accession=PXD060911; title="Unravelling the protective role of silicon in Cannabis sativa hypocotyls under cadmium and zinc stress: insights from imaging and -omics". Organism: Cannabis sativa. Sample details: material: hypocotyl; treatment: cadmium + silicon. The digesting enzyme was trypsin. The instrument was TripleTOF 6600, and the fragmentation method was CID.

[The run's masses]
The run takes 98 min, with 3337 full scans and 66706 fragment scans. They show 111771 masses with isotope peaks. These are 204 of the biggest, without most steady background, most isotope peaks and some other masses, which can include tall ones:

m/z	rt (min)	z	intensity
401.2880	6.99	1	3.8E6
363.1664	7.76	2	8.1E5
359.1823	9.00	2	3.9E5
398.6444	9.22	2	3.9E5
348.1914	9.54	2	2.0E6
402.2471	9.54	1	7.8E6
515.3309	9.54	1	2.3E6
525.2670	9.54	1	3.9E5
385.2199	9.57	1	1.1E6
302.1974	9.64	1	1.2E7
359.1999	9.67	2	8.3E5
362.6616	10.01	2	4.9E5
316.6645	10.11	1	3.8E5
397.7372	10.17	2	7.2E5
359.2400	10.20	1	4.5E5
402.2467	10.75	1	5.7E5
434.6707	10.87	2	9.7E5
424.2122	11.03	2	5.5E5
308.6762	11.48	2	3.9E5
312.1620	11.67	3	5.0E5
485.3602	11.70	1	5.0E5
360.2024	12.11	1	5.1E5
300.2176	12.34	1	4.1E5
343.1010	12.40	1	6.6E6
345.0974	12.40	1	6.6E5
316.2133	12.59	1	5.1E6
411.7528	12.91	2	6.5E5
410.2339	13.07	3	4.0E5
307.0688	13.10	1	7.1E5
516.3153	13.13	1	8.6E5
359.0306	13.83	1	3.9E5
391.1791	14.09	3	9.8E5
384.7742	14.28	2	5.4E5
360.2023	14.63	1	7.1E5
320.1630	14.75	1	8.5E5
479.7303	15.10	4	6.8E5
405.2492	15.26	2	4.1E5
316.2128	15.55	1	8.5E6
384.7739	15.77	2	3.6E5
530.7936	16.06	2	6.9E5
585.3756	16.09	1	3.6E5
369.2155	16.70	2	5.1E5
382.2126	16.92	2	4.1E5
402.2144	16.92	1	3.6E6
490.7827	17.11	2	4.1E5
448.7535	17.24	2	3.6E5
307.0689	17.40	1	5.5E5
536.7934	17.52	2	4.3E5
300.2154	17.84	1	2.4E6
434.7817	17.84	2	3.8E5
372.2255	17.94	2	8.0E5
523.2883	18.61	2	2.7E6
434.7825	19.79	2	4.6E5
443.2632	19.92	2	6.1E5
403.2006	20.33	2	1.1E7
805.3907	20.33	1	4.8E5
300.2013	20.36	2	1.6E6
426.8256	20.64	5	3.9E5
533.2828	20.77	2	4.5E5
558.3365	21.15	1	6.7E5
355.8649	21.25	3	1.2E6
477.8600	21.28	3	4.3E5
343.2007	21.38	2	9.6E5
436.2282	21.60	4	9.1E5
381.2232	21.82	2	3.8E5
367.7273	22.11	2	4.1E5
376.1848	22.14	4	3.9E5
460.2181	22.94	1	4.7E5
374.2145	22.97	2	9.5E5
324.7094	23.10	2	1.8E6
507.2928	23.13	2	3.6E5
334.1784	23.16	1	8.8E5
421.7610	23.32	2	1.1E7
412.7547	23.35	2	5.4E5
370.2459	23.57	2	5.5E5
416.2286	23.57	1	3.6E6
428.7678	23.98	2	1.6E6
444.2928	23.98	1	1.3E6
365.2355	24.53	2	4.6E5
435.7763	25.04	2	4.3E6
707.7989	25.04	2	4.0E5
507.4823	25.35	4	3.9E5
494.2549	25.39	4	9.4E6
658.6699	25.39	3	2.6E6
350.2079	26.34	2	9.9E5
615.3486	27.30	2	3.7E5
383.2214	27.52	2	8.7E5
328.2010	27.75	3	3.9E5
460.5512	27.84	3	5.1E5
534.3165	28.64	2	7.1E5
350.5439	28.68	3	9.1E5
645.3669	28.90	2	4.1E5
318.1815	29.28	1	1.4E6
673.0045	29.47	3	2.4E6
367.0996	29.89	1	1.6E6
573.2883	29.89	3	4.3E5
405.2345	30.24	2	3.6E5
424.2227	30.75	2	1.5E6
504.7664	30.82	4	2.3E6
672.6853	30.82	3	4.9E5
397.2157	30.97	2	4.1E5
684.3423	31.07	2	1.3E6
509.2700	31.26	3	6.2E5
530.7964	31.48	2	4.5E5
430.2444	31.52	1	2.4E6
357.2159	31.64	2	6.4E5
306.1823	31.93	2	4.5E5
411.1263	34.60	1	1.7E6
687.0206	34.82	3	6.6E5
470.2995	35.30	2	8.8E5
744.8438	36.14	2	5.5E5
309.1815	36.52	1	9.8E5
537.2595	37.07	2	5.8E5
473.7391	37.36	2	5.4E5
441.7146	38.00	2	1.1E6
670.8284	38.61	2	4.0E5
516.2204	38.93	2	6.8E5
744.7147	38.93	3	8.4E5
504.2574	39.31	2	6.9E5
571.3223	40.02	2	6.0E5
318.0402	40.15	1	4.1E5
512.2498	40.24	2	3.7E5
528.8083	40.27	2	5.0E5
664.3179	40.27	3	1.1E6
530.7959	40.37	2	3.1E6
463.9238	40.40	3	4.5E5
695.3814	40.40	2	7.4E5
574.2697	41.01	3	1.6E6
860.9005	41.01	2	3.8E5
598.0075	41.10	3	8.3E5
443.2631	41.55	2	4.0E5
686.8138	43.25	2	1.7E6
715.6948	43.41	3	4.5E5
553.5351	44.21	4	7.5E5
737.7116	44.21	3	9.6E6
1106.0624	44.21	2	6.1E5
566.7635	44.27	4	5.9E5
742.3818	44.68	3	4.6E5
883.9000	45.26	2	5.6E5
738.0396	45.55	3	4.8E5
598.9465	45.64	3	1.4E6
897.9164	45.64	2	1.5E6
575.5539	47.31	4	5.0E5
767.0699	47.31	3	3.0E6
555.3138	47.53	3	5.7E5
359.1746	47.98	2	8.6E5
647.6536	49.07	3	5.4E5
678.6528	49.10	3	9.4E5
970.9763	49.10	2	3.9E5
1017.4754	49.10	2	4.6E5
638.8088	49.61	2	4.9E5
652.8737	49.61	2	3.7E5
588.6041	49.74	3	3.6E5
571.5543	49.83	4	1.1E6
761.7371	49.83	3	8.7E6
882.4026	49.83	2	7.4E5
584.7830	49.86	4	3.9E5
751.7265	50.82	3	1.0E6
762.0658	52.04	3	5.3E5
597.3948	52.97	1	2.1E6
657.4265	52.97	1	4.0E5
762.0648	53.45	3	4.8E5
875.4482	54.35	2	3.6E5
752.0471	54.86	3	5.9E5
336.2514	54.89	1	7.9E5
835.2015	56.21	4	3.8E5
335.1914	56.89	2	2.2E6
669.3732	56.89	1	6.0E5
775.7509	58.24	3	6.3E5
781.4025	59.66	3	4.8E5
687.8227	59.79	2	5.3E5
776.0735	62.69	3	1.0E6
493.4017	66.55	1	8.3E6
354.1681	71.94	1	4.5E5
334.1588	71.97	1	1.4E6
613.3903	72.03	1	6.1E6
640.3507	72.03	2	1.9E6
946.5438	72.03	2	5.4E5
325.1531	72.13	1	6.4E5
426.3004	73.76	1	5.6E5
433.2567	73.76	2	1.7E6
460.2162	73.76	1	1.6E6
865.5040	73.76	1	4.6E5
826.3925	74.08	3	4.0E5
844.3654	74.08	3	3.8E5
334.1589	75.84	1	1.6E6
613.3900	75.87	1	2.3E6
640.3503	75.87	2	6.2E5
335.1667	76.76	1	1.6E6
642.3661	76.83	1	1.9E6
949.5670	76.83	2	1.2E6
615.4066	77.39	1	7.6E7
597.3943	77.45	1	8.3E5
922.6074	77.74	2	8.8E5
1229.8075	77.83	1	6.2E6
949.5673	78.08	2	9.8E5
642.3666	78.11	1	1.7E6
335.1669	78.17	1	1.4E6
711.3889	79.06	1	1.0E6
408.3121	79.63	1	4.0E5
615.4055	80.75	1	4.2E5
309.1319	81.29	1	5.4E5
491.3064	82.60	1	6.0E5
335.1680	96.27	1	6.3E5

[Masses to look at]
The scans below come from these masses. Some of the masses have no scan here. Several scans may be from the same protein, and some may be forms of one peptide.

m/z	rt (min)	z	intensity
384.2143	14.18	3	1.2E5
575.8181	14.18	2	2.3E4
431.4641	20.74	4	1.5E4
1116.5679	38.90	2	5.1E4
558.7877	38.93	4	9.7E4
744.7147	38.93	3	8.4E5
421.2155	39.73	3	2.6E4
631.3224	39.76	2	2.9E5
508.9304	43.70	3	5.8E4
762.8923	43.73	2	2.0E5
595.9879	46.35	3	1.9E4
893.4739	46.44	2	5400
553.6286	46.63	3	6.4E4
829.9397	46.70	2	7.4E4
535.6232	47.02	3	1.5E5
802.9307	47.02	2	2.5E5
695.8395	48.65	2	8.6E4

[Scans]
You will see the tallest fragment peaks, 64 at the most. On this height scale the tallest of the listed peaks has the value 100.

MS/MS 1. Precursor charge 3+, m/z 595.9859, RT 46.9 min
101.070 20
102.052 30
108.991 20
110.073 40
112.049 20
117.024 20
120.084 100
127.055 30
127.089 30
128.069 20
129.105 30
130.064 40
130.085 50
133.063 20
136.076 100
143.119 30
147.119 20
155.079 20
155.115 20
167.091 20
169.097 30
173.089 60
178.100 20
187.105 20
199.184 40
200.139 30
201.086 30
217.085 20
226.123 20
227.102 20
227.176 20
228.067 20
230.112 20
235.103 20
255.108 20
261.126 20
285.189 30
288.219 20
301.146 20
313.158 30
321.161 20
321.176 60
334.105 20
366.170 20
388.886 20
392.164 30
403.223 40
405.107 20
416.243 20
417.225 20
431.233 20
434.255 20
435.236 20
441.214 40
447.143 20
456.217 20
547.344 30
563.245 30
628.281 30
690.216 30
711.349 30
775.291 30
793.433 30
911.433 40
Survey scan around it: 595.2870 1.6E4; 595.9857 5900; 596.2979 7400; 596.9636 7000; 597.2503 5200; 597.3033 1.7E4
Top candidate: AEYLRYDLNTIISSK - very likely
Protein: 16 kDa subunit of oxygen evolving system of photosystem II (G4B88_010553, A0A7J6GAL5)
Identified fragments: y1-NH3 (130.085), imm Y (136.076), b2 (201.086), y3 (321.176), y4-H2O (416.243), y4 (434.255), b7 2+ (456.217), y5 (547.344), y13 2+ (793.433), b7 (911.433)

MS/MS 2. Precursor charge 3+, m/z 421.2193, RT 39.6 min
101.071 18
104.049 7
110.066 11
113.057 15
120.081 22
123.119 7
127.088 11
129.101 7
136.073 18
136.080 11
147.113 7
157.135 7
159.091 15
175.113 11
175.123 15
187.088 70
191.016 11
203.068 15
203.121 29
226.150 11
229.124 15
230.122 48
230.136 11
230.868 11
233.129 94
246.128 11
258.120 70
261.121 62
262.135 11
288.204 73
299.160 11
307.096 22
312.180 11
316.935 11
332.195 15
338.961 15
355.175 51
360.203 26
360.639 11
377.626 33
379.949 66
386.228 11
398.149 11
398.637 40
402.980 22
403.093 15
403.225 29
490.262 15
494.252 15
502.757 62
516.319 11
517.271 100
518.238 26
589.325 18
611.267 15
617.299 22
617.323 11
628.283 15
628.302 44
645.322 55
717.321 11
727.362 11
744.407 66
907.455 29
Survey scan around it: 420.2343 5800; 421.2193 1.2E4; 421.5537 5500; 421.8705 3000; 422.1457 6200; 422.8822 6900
Top candidate: AWPYVQNDLR - near certain
Protein: 16 kDa subunit of oxygen evolving system of photosystem II (G4B88_010553, A0A7J6GAL5)
Identified fragments: imm Q (101.071), imm Y (136.073), imm W (159.091), int. PY-CO (233.129), b2 (258.120), int. PY (261.121), y2 (288.204), b3 (355.175), y3 (403.225), y8-NH3 2+ (494.252), y8 2+ (502.757), y4 (517.271), b4 (518.238), b5 (617.299), y5-NH3 (628.302), y5 (645.322), b6-H2O (727.362), y6 (744.407), y7 (907.455)

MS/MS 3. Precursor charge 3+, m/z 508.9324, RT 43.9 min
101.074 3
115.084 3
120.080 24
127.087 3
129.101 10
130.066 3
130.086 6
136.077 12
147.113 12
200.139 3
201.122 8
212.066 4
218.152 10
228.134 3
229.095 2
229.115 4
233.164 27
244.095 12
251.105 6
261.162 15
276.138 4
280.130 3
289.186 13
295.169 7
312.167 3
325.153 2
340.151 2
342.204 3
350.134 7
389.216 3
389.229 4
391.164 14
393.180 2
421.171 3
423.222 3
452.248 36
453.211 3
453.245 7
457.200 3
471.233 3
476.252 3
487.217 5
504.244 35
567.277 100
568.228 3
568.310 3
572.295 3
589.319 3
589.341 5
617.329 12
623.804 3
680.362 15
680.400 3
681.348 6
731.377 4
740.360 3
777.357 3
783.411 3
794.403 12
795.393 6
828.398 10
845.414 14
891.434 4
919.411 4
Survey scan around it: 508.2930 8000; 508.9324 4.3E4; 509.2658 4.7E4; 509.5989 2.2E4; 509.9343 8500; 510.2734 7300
Top candidate: LFQDINNLDYAAK - near certain
Protein: 16 kDa subunit of oxygen evolving system of photosystem II (G4B88_010553, A0A7J6GAL5)
Identified fragments: imm F (120.080), y1-H2O (129.101), y1-NH3 (130.086), imm Y (136.077), y1 (147.113), y2-H2O (200.139), y2-NH3 (201.122), y2 (218.152), int. IN (228.134), int. NN (229.095), a2 (233.164), b2 (261.162), y3 (289.186), int. DYA (350.134), b3 (389.216), int. DYAA (421.171), y4 (452.248), int. DINN (457.200), y12 3+ (471.233), a4 (476.252), b4-NH3 (487.217), b4 (504.244), y5 (567.277), b5 (617.329), y11-H2O 2+ (623.804), y6 (680.362), b6 (731.377), y7 (794.403), b7-NH3 (828.398), b7 (845.414), y8-NH3 (891.434)

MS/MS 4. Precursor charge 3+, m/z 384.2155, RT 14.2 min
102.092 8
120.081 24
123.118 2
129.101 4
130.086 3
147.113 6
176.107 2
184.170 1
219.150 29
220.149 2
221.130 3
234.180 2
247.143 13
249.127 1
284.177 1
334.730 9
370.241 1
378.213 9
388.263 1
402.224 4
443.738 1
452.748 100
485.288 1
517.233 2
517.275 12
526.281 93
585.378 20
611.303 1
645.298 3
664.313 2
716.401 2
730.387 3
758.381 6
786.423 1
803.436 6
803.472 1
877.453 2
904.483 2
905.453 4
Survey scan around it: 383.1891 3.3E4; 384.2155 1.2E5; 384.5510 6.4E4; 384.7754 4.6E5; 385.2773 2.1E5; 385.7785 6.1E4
Top candidate: VFTSGRDQIK - near certain
Protein: Basic blue protein (LOC115694767, A0AB40E5X9)
Identified fragments: imm F (120.081), y1-H2O (129.101), y1-NH3 (130.086), y1 (147.113), a2 (219.150), b2 (247.143), prec-H2O 3+ (378.213), y3 (388.263), y7 2+ (402.224), y8-H2O 2+ (443.738), y8 2+ (452.748), y9-H2O 2+ (517.275), y9 2+ (526.281), y6 (716.401), y7-NH3 (786.423), y7 (803.436), y8 (904.483)

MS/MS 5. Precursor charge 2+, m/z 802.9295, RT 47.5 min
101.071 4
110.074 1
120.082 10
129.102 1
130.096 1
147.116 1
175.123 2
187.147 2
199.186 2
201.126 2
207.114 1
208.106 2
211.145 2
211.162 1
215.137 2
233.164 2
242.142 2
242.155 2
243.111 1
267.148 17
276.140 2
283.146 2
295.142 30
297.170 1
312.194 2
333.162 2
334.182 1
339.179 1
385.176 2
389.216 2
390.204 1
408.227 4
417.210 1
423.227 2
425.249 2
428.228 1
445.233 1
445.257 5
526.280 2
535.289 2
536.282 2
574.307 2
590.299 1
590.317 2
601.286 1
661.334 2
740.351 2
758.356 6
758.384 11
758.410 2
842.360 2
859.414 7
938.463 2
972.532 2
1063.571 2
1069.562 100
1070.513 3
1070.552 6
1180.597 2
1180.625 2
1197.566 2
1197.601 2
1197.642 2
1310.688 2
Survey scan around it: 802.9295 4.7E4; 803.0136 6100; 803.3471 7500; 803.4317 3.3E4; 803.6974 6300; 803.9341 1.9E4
Top candidate: FFLQPLTPSEAAQR - near certain
Protein: 16 kDa subunit of oxygen evolving system of photosystem II (G4B88_010553, A0A7J6GAL5)
Identified fragments: imm Q (101.071), imm F (120.082), int. PL (211.145), int. LT (215.137), a2 (267.148), b2 (295.142), int. FLQ (389.216), b3 (408.227), y4-NH3 (428.228), y4 (445.257), y10-H2O 2+ (526.280), y10 2+ (535.289), b4 (536.282), y11-H2O 2+ (590.317), y6 (661.334), y7 (758.384), y8 (859.414), y10 (1069.562), y11-NH3 (1180.597), y11 (1197.642), y12 (1310.688)

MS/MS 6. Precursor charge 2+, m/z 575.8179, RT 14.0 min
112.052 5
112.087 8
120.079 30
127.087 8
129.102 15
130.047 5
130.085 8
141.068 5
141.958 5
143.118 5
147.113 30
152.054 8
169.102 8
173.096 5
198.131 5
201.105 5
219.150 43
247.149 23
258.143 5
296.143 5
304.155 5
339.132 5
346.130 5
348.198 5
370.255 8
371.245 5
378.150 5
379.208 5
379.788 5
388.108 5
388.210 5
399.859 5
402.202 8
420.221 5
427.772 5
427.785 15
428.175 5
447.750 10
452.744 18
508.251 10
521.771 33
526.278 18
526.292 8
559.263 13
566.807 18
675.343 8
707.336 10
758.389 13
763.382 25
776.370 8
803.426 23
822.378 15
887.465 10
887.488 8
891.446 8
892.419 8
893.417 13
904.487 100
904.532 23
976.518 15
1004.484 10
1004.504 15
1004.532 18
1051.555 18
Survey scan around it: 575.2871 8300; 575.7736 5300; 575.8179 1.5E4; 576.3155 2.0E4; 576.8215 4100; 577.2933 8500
Same neutral mass as scan 4, at another charge and at about the same time. Shared peaks include that scan's y1, y7, y8, y8 2+ and y9 2+.
Top candidate: VFTSGRDQIK - near certain
Protein: Basic blue protein (LOC115694767, A0AB40E5X9)
Identified fragments: imm R-NH3 (112.087), imm F (120.079), y1-H2O (129.102), y1-NH3 (130.085), y1 (147.113), a2 (219.150), b3 (348.198), y8 2+ (452.744), y9 2+ (526.278), prec-H2O 2+ (566.807), b7 (763.382), y7 (803.426), y8-NH3 (887.465), b8 (891.446), y8 (904.487), a9 (976.518), b9 (1004.504), y9 (1051.555)

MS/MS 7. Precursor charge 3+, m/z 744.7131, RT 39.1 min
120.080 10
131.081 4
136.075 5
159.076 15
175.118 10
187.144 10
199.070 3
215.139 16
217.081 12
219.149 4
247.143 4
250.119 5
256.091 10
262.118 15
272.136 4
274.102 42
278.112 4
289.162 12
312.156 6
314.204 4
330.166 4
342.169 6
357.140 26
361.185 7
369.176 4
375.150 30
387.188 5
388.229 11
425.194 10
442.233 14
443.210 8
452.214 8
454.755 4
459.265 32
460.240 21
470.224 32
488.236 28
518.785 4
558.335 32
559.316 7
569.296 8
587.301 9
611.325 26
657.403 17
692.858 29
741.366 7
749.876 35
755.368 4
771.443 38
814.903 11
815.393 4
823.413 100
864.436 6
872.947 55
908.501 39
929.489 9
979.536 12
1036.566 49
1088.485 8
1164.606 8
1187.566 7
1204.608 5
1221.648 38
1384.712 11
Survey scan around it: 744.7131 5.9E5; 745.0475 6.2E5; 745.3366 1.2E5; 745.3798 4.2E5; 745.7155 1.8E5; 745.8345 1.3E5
Top candidate: TGDTLVFNYGQGAHNVVAVNR - near certain
Protein: Basic blue protein (LOC115694767, A0AB40E5X9)
Identified fragments: imm F (120.080), a2 (131.081), imm Y (136.075), b2 (159.076), y1 (175.118), int. TL-CO (187.144), int. DT-H2O (199.070), int. TL (215.139), int. DT (217.081), int. VF-CO (219.149), int. VF (247.143), int. NY-CO (250.119), b3-H2O (256.091), int. FN (262.118), y2-NH3 (272.136), b3 (274.102), int. NY (278.112), y2 (289.162), int. DTL-H2O (312.156), int. TLV (314.204), int. DTL (330.166), b4-H2O (357.140), int. VFN (361.185), b4 (375.150), int. GDTL (387.188), y3 (388.229), y8 2+ (454.755), y4 (459.265), a5 (460.240), b5-H2O (470.224), b5 (488.236), y10 2+ (518.785), y5 (558.335), b6-H2O (569.296), b6 (587.301), y12 2+ (611.325), y6 (657.403), y13 2+ (692.858), y14-NH3 2+ (741.366), y14 2+ (749.876), y7 (771.443), y15-NH3 2+ (814.903), y15 2+ (823.413), y16-NH3 2+ (864.436), y16 2+ (872.947), y8 (908.501), y17 2+ (929.489), y9 (979.536), y10 (1036.566), y11 (1164.606), y12-NH3 (1204.608), y12 (1221.648), y13 (1384.712)

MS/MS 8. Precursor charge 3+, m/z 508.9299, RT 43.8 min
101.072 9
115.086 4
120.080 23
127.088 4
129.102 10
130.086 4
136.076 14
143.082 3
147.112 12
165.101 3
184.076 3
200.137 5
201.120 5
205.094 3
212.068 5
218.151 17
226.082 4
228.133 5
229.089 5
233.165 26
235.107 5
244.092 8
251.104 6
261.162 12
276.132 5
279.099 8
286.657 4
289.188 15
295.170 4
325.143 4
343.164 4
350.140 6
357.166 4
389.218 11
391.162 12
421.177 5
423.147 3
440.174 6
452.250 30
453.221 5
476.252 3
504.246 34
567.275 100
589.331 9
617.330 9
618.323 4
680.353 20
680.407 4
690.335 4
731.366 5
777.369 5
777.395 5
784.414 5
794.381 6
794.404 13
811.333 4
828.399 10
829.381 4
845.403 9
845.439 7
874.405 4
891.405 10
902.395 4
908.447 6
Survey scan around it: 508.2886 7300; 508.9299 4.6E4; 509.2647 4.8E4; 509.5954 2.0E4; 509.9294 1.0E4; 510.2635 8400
The same precursor as scan 3 and at about the same time. Recurring here: that scan's b7, y1, y2, y3, y4, y5, y6 and y7.
Top candidate: LFQDINNLDYAAK - near certain
Protein: 16 kDa subunit of oxygen evolving system of photosystem II (G4B88_010553, A0A7J6GAL5)
Identified fragments: imm Q (101.072), int. AA-CO (115.086), imm F (120.080), y1-H2O (129.102), y1-NH3 (130.086), imm Y (136.076), int. AA (143.082), y1 (147.112), y2-H2O (200.137), y2-NH3 (201.120), y2 (218.151), int. IN (228.133), a2 (233.165), int. YA (235.107), int. QD (244.092), int. DY-CO (251.104), b2 (261.162), int. FQ (276.132), int. DY (279.099), y3 (289.188), int. DIN (343.164), b3 (389.218), int. FQD (391.162), y4 (452.250), a4 (476.252), b4 (504.246), y5 (567.275), a5 (589.331), b5 (617.330), y6 (680.353), b6 (731.366), y7-NH3 (777.369), y7 (794.404), b7-NH3 (828.399), b7 (845.403), y8-NH3 (891.405), y8 (908.447)

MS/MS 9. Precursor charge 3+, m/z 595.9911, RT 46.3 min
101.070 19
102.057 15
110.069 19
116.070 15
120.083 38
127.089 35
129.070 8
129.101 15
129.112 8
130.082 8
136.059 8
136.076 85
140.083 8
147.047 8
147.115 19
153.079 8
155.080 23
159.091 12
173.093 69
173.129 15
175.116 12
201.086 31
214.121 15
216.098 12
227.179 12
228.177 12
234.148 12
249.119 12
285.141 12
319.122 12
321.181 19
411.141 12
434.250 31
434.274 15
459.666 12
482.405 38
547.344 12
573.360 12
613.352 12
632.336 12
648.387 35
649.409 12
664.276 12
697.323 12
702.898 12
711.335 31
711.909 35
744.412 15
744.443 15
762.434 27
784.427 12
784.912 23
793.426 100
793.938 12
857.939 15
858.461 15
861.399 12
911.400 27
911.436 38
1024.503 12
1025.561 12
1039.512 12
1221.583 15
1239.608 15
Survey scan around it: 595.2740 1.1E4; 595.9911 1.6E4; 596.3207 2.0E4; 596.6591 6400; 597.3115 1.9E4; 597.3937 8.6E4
Same precursor as scan 1. The peaks in common include scan 1's b2, b7, y3, y5 and y13 2+.
Top candidate: AEYLRYDLNTIISSK - near certain
Protein: 16 kDa subunit of oxygen evolving system of photosystem II (G4B88_010553, A0A7J6GAL5)
Identified fragments: y1-H2O (129.101), imm R (129.112), imm Y (136.076), y1 (147.115), a2 (173.093), b2 (201.086), int. NT (216.098), y2 (234.148), y3 (321.181), y5 (547.344), y6 (648.387), y12-H2O 2+ (702.898), y12 2+ (711.909), y7-H2O (744.412), y7 (762.434), y13-H2O 2+ (784.427), y13-NH3 2+ (784.912), y13 2+ (793.426), y14 2+ (857.939), b7 (911.436), b8 (1024.503), b10-H2O (1221.583), b10 (1239.608)

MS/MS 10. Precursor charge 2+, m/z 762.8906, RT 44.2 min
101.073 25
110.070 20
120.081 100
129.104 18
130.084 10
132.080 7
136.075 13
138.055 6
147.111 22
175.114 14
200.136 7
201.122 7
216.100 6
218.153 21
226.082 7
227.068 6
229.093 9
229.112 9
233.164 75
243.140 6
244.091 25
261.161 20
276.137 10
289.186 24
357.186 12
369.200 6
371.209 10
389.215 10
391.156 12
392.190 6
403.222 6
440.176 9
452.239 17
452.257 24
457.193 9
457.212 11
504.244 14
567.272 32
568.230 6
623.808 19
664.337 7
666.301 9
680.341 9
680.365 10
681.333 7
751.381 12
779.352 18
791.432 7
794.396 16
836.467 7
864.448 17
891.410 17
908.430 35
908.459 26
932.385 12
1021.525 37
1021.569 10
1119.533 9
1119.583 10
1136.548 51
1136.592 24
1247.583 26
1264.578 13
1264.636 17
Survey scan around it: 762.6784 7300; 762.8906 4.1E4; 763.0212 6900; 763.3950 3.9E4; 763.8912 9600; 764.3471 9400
Same neutral mass as scan 8, in a different charge state and at about the same time. Shared peaks include scan 8's y1, y2, y3, y4, y5, y6, y7 and y8.
Top candidate: LFQDINNLDYAAK - near certain
Protein: 16 kDa subunit of oxygen evolving system of photosystem II (G4B88_010553, A0A7J6GAL5)
Identified fragments: imm F (120.081), y1-H2O (129.104), y1-NH3 (130.084), imm Y (136.075), y1 (147.111), y2-NH3 (201.122), y2 (218.153), int. NN (229.093), a2 (233.164), int. QD (244.091), b2 (261.161), y3 (289.186), b3-H2O (371.209), b3 (389.215), y4 (452.257), b4 (504.244), y5 (567.272), y11-H2O 2+ (623.808), y6 (680.365), y7 (794.396), y8-NH3 (891.410), y8 (908.459), y9 (1021.525), y10-NH3 (1119.533), y10 (1136.548), y11-NH3 (1247.583), y11 (1264.636)

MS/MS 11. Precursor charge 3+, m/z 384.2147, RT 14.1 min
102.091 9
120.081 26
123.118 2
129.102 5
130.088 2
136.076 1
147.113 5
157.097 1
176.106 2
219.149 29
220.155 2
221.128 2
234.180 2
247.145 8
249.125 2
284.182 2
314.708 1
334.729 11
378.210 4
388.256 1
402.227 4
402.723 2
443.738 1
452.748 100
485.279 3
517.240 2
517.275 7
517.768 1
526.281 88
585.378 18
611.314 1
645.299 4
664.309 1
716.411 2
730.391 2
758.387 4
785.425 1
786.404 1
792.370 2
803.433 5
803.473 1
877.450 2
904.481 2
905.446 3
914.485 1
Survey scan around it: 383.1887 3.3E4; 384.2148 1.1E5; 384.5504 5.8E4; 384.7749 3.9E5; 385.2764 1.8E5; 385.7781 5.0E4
Same neutral mass as scan 6, at another charge and at about the same time. Recurring here: scan 6's y1, y7, y8, y8 2+ and y9 2+.
Top candidate: VFTSGRDQIK - near certain
Protein: Basic blue protein (LOC115694767, A0AB40E5X9)
Identified fragments: imm F (120.081), y1-H2O (129.102), y1-NH3 (130.088), y1 (147.113), a2 (219.149), int. FT-CO (221.128), b2 (247.145), int. FT (249.125), prec-H2O 3+ (378.210), y3 (388.256), y7 2+ (402.227), y8-H2O 2+ (443.738), y8 2+ (452.748), y4-H2O (485.279), y9-H2O 2+ (517.275), y9-NH3 2+ (517.768), y9 2+ (526.281), y6 (716.411), y7-H2O (785.425), y7-NH3 (786.404), y7 (803.433), y8 (904.481)

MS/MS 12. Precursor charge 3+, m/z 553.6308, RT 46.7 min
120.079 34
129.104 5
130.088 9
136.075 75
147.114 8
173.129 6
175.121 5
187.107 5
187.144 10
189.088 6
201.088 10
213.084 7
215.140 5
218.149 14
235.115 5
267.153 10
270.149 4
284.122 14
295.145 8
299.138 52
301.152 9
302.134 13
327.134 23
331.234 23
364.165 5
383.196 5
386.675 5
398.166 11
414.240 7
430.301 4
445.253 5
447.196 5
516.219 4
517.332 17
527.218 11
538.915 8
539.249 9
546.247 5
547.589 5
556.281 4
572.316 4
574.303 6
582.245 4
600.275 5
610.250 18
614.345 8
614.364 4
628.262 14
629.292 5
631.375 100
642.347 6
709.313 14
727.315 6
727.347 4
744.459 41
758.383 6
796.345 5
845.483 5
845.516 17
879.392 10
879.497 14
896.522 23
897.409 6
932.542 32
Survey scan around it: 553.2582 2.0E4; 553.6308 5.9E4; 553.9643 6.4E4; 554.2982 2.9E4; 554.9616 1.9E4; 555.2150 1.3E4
Top candidate: YYAETVSTLNSVLAK - near certain
Protein: 16 kDa subunit of oxygen evolving system of photosystem II (G4B88_010553, A0A7J6GAL5)
Identified fragments: y1-NH3 (130.088), imm Y (136.075), y1 (147.114), int. VS (187.107), int. TL-CO (187.144), int. ST (189.088), int. AE (201.088), int. TL (215.140), y2 (218.149), int. AET-H2O (284.122), a2 (299.138), int. NSV (301.152), int. AET (302.134), b2 (327.134), y3 (331.234), b3 (398.166), y4 (430.301), y5 (517.332), b4 (527.218), b5-H2O (610.250), y6-NH3 (614.345), b5 (628.262), y6 (631.375), b6-H2O (709.313), y7 (744.459), b7-H2O (796.345), y8 (845.516), b8-H2O (897.409), y9 (932.542)

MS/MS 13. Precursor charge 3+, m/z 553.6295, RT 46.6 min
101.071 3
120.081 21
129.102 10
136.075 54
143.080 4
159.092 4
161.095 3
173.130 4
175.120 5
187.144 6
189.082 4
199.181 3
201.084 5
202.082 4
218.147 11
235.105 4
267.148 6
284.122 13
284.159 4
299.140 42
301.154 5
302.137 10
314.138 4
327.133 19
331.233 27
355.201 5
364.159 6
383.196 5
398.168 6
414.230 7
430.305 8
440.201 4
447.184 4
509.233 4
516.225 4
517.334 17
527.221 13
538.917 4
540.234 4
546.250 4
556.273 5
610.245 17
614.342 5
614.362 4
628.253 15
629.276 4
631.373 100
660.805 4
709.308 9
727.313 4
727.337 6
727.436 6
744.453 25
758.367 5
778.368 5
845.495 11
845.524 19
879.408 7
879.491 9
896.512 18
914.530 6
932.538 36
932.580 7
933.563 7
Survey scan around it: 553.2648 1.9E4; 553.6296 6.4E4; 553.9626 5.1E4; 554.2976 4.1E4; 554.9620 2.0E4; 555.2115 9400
Same precursor as scan 12 and at about the same time. Recurring here: that scan's b5, y2, y3, y4, y5, y6, y7 and y9.
Top candidate: YYAETVSTLNSVLAK - near certain
Protein: 16 kDa subunit of oxygen evolving system of photosystem II (G4B88_010553, A0A7J6GAL5)
Identified fragments: y1-H2O (129.102), imm Y (136.075), int. NS (202.082), y2 (218.147), int. YA (235.105), a2 (299.140), b2 (327.133), y3 (331.233), b3 (398.168), int. LNSV (414.230), y4 (430.305), y5 (517.334), b4 (527.221), b5-H2O (610.245), y6-NH3 (614.342), b5 (628.253), y6 (631.373), b6-H2O (709.308), b6 (727.337), y7-NH3 (727.436), y7 (744.453), y8 (845.495), y9-H2O (914.530), y9 (932.538)

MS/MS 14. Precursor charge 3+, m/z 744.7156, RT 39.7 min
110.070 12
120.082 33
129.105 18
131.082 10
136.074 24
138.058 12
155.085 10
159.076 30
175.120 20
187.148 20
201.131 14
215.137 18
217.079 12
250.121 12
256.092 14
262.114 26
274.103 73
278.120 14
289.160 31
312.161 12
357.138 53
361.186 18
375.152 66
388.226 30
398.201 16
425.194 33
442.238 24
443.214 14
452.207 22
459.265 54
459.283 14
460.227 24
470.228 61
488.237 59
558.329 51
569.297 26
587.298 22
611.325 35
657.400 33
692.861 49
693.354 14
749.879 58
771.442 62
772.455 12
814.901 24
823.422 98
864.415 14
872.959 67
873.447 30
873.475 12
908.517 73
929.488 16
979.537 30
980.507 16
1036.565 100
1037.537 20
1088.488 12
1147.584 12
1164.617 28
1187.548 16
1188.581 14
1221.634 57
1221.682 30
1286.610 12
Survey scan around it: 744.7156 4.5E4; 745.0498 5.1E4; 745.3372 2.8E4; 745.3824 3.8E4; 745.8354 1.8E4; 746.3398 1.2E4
The same precursor as scan 7. Shared peaks include that scan's y11, y12, y12 2+, y13 2+, y14 2+, y15 2+, y16 2+ and y17 2+.
Top candidate: TGDTLVFNYGQGAHNVVAVNR - near certain
Protein: Basic blue protein (LOC115694767, A0AB40E5X9)
Identified fragments: imm H (110.070), imm F (120.082), a2 (131.082), imm Y (136.074), b2 (159.076), y1 (175.120), int. TL (215.137), int. DT (217.079), b3-H2O (256.092), b3 (274.103), y2 (289.160), b4-H2O (357.138), int. VFN (361.186), b4 (375.152), y3 (388.226), y4-NH3 (442.238), y4 (459.265), b5-H2O (470.228), b5 (488.237), y5 (558.329), b6-H2O (569.297), b6 (587.298), y12 2+ (611.325), y6 (657.400), y13 2+ (692.861), y14 2+ (749.879), y7 (771.442), y15-NH3 2+ (814.901), y15 2+ (823.422), y16 2+ (872.959), y8 (908.517), y17 2+ (929.488), y9 (979.537), y10 (1036.565), y19 2+ (1037.537), y11-NH3 (1147.584), y11 (1164.617), y12 (1221.634)

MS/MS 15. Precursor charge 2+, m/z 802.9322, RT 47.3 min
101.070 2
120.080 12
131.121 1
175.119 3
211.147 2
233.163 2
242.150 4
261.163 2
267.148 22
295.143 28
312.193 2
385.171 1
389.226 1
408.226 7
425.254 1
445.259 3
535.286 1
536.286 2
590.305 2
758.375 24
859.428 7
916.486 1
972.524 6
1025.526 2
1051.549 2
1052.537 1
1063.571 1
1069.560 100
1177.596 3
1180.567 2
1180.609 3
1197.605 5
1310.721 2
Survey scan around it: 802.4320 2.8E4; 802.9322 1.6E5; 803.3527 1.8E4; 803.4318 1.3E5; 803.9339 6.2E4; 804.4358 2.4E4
Same precursor as scan 5 and at about the same time. Shared peaks include that scan's b2, b3, b4, y4, y7, y8, y10 and y10 2+.
Top candidate: FFLQPLTPSEAAQR - near certain
Protein: 16 kDa subunit of oxygen evolving system of photosystem II (G4B88_010553, A0A7J6GAL5)
Identified fragments: imm Q (101.070), imm F (120.080), y1 (175.119), int. LQ (242.150), a2 (267.148), b2 (295.143), int. PLT (312.193), int. PSEA (385.171), b3 (408.226), y4 (445.259), y10 2+ (535.286), b4 (536.286), y11-H2O 2+ (590.305), y7 (758.375), y8 (859.428), y9 (972.524), y10-H2O (1051.549), y10-NH3 (1052.537), y10 (1069.560), y11-NH3 (1180.609), y11 (1197.605), y12 (1310.721)

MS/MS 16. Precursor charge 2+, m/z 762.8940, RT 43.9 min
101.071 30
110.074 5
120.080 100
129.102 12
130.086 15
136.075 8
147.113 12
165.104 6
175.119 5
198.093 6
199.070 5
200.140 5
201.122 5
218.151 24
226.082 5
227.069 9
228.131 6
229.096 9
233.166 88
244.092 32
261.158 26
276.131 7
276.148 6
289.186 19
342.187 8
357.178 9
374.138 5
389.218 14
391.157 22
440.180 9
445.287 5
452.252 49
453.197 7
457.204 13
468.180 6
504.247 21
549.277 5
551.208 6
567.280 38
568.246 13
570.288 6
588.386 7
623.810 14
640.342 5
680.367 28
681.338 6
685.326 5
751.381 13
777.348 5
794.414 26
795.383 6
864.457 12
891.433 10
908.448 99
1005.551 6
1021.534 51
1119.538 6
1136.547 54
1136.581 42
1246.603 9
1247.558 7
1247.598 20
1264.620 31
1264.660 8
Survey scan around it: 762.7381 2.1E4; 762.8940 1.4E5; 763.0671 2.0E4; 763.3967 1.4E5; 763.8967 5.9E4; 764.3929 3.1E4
Same neutral mass as scan 3, at another charge and at about the same time. The peaks in common include scan 3's b4, y1, y2, y3, y4, y5, y6 and y7.
Top candidate: LFQDINNLDYAAK - near certain
Protein: 16 kDa subunit of oxygen evolving system of photosystem II (G4B88_010553, A0A7J6GAL5)
Identified fragments: imm Q (101.071), imm F (120.080), y1-H2O (129.102), y1-NH3 (130.086), imm Y (136.075), y1 (147.113), y2-H2O (200.140), y2-NH3 (201.122), y2 (218.151), int. NN (229.096), a2 (233.166), int. QD (244.092), b2 (261.158), y3 (289.186), int. QDI (357.178), b3 (389.218), y4 (452.252), int. DINN (457.204), b4 (504.247), y5-H2O (549.277), y5 (567.280), y11-H2O 2+ (623.810), y6 (680.367), y7 (794.414), y8-NH3 (891.433), y8 (908.448), y9 (1021.534), y10-NH3 (1119.538), y10 (1136.547), y11-H2O (1246.603), y11-NH3 (1247.598), y11 (1264.620)

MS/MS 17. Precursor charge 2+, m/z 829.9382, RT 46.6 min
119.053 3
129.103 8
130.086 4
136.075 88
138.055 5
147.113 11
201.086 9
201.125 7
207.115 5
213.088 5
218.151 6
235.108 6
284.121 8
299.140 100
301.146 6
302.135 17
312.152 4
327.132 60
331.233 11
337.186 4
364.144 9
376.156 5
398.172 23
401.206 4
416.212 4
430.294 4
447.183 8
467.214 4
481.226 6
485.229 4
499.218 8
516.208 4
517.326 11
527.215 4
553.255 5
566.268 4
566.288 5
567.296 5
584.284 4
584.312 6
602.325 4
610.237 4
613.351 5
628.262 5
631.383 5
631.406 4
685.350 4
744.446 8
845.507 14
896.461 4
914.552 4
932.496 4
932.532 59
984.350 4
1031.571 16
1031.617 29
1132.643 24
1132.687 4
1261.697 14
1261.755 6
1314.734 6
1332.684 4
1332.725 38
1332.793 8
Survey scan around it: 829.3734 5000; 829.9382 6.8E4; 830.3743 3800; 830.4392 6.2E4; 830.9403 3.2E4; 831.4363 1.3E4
The same neutral mass as scan 13, at another charge and at about the same time. Recurring here: scan 13's b5, y2, y3, y4, y5, y6, y8 and y9.
Top candidate: YYAETVSTLNSVLAK - near certain
Protein: 16 kDa subunit of oxygen evolving system of photosystem II (G4B88_010553, A0A7J6GAL5)
Identified fragments: y1-H2O (129.103), y1-NH3 (130.086), imm Y (136.075), y1 (147.113), int. AE (201.086), y2-NH3 (201.125), y2 (218.151), int. YA (235.108), int. AET-H2O (284.121), a2 (299.140), int. AET (302.135), b2 (327.132), y3 (331.233), b3 (398.172), int. STLN (416.212), y4 (430.294), a4 (499.218), y5 (517.326), b4 (527.215), b5 (628.262), y6 (631.383), y8 (845.507), y9 (932.532), y10 (1031.617), y11 (1132.643), y12 (1261.697), y13-H2O (1314.734), y13 (1332.725)

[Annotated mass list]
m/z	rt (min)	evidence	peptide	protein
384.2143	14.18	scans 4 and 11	VFTSGRDQIK	Basic blue protein (A0AB40E5X9)
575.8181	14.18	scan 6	VFTSGRDQIK	Basic blue protein (A0AB40E5X9)
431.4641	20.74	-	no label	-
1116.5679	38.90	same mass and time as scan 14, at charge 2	TGDTLVFNYGQGAHNVVAVNR	Basic blue protein (A0AB40E5X9)
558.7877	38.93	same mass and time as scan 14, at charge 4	TGDTLVFNYGQGAHNVVAVNR	Basic blue protein (A0AB40E5X9)
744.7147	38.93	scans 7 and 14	TGDTLVFNYGQGAHNVVAVNR	Basic blue protein (A0AB40E5X9)
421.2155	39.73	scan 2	AWPYVQNDLR	16 kDa subunit of oxygen evolving system of photosystem II (A0A7J6GAL5)
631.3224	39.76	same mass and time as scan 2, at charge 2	AWPYVQNDLR	16 kDa subunit of oxygen evolving system of photosystem II (A0A7J6GAL5)
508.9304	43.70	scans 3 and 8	LFQDINNLDYAAK	16 kDa subunit of oxygen evolving system of photosystem II (A0A7J6GAL5)
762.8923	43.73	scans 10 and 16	LFQDINNLDYAAK	16 kDa subunit of oxygen evolving system of photosystem II (A0A7J6GAL5)
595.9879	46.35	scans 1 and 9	AEYLRYDLNTIISSK	16 kDa subunit of oxygen evolving system of photosystem II (A0A7J6GAL5)
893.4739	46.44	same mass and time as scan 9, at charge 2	AEYLRYDLNTIISSK	16 kDa subunit of oxygen evolving system of photosystem II (A0A7J6GAL5)
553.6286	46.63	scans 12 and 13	YYAETVSTLNSVLAK	16 kDa subunit of oxygen evolving system of photosystem II (A0A7J6GAL5)
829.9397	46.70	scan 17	YYAETVSTLNSVLAK	16 kDa subunit of oxygen evolving system of photosystem II (A0A7J6GAL5)
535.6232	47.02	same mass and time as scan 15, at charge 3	FFLQPLTPSEAAQR	16 kDa subunit of oxygen evolving system of photosystem II (A0A7J6GAL5)
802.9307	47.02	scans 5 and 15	FFLQPLTPSEAAQR	16 kDa subunit of oxygen evolving system of photosystem II (A0A7J6GAL5)
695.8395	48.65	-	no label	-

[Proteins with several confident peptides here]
- Scans 1, 2, 3, 5, 8, 9, 10, 12, 13, 15, 16 and 17: 5 peptides of 16 kDa subunit of oxygen evolving system of photosystem II (G4B88_010553, A0A7J6GAL5). These scans cover residues 929-942, 961-970, 973-987, 1002-1014 and 1024-1038 of its 1040 residues.
- Scans 4, 6, 7, 11 and 14: 2 peptides of Basic blue protein (LOC115694767, A0AB40E5X9). These scans cover residues 55-75 and 89-98 of its 125 residues.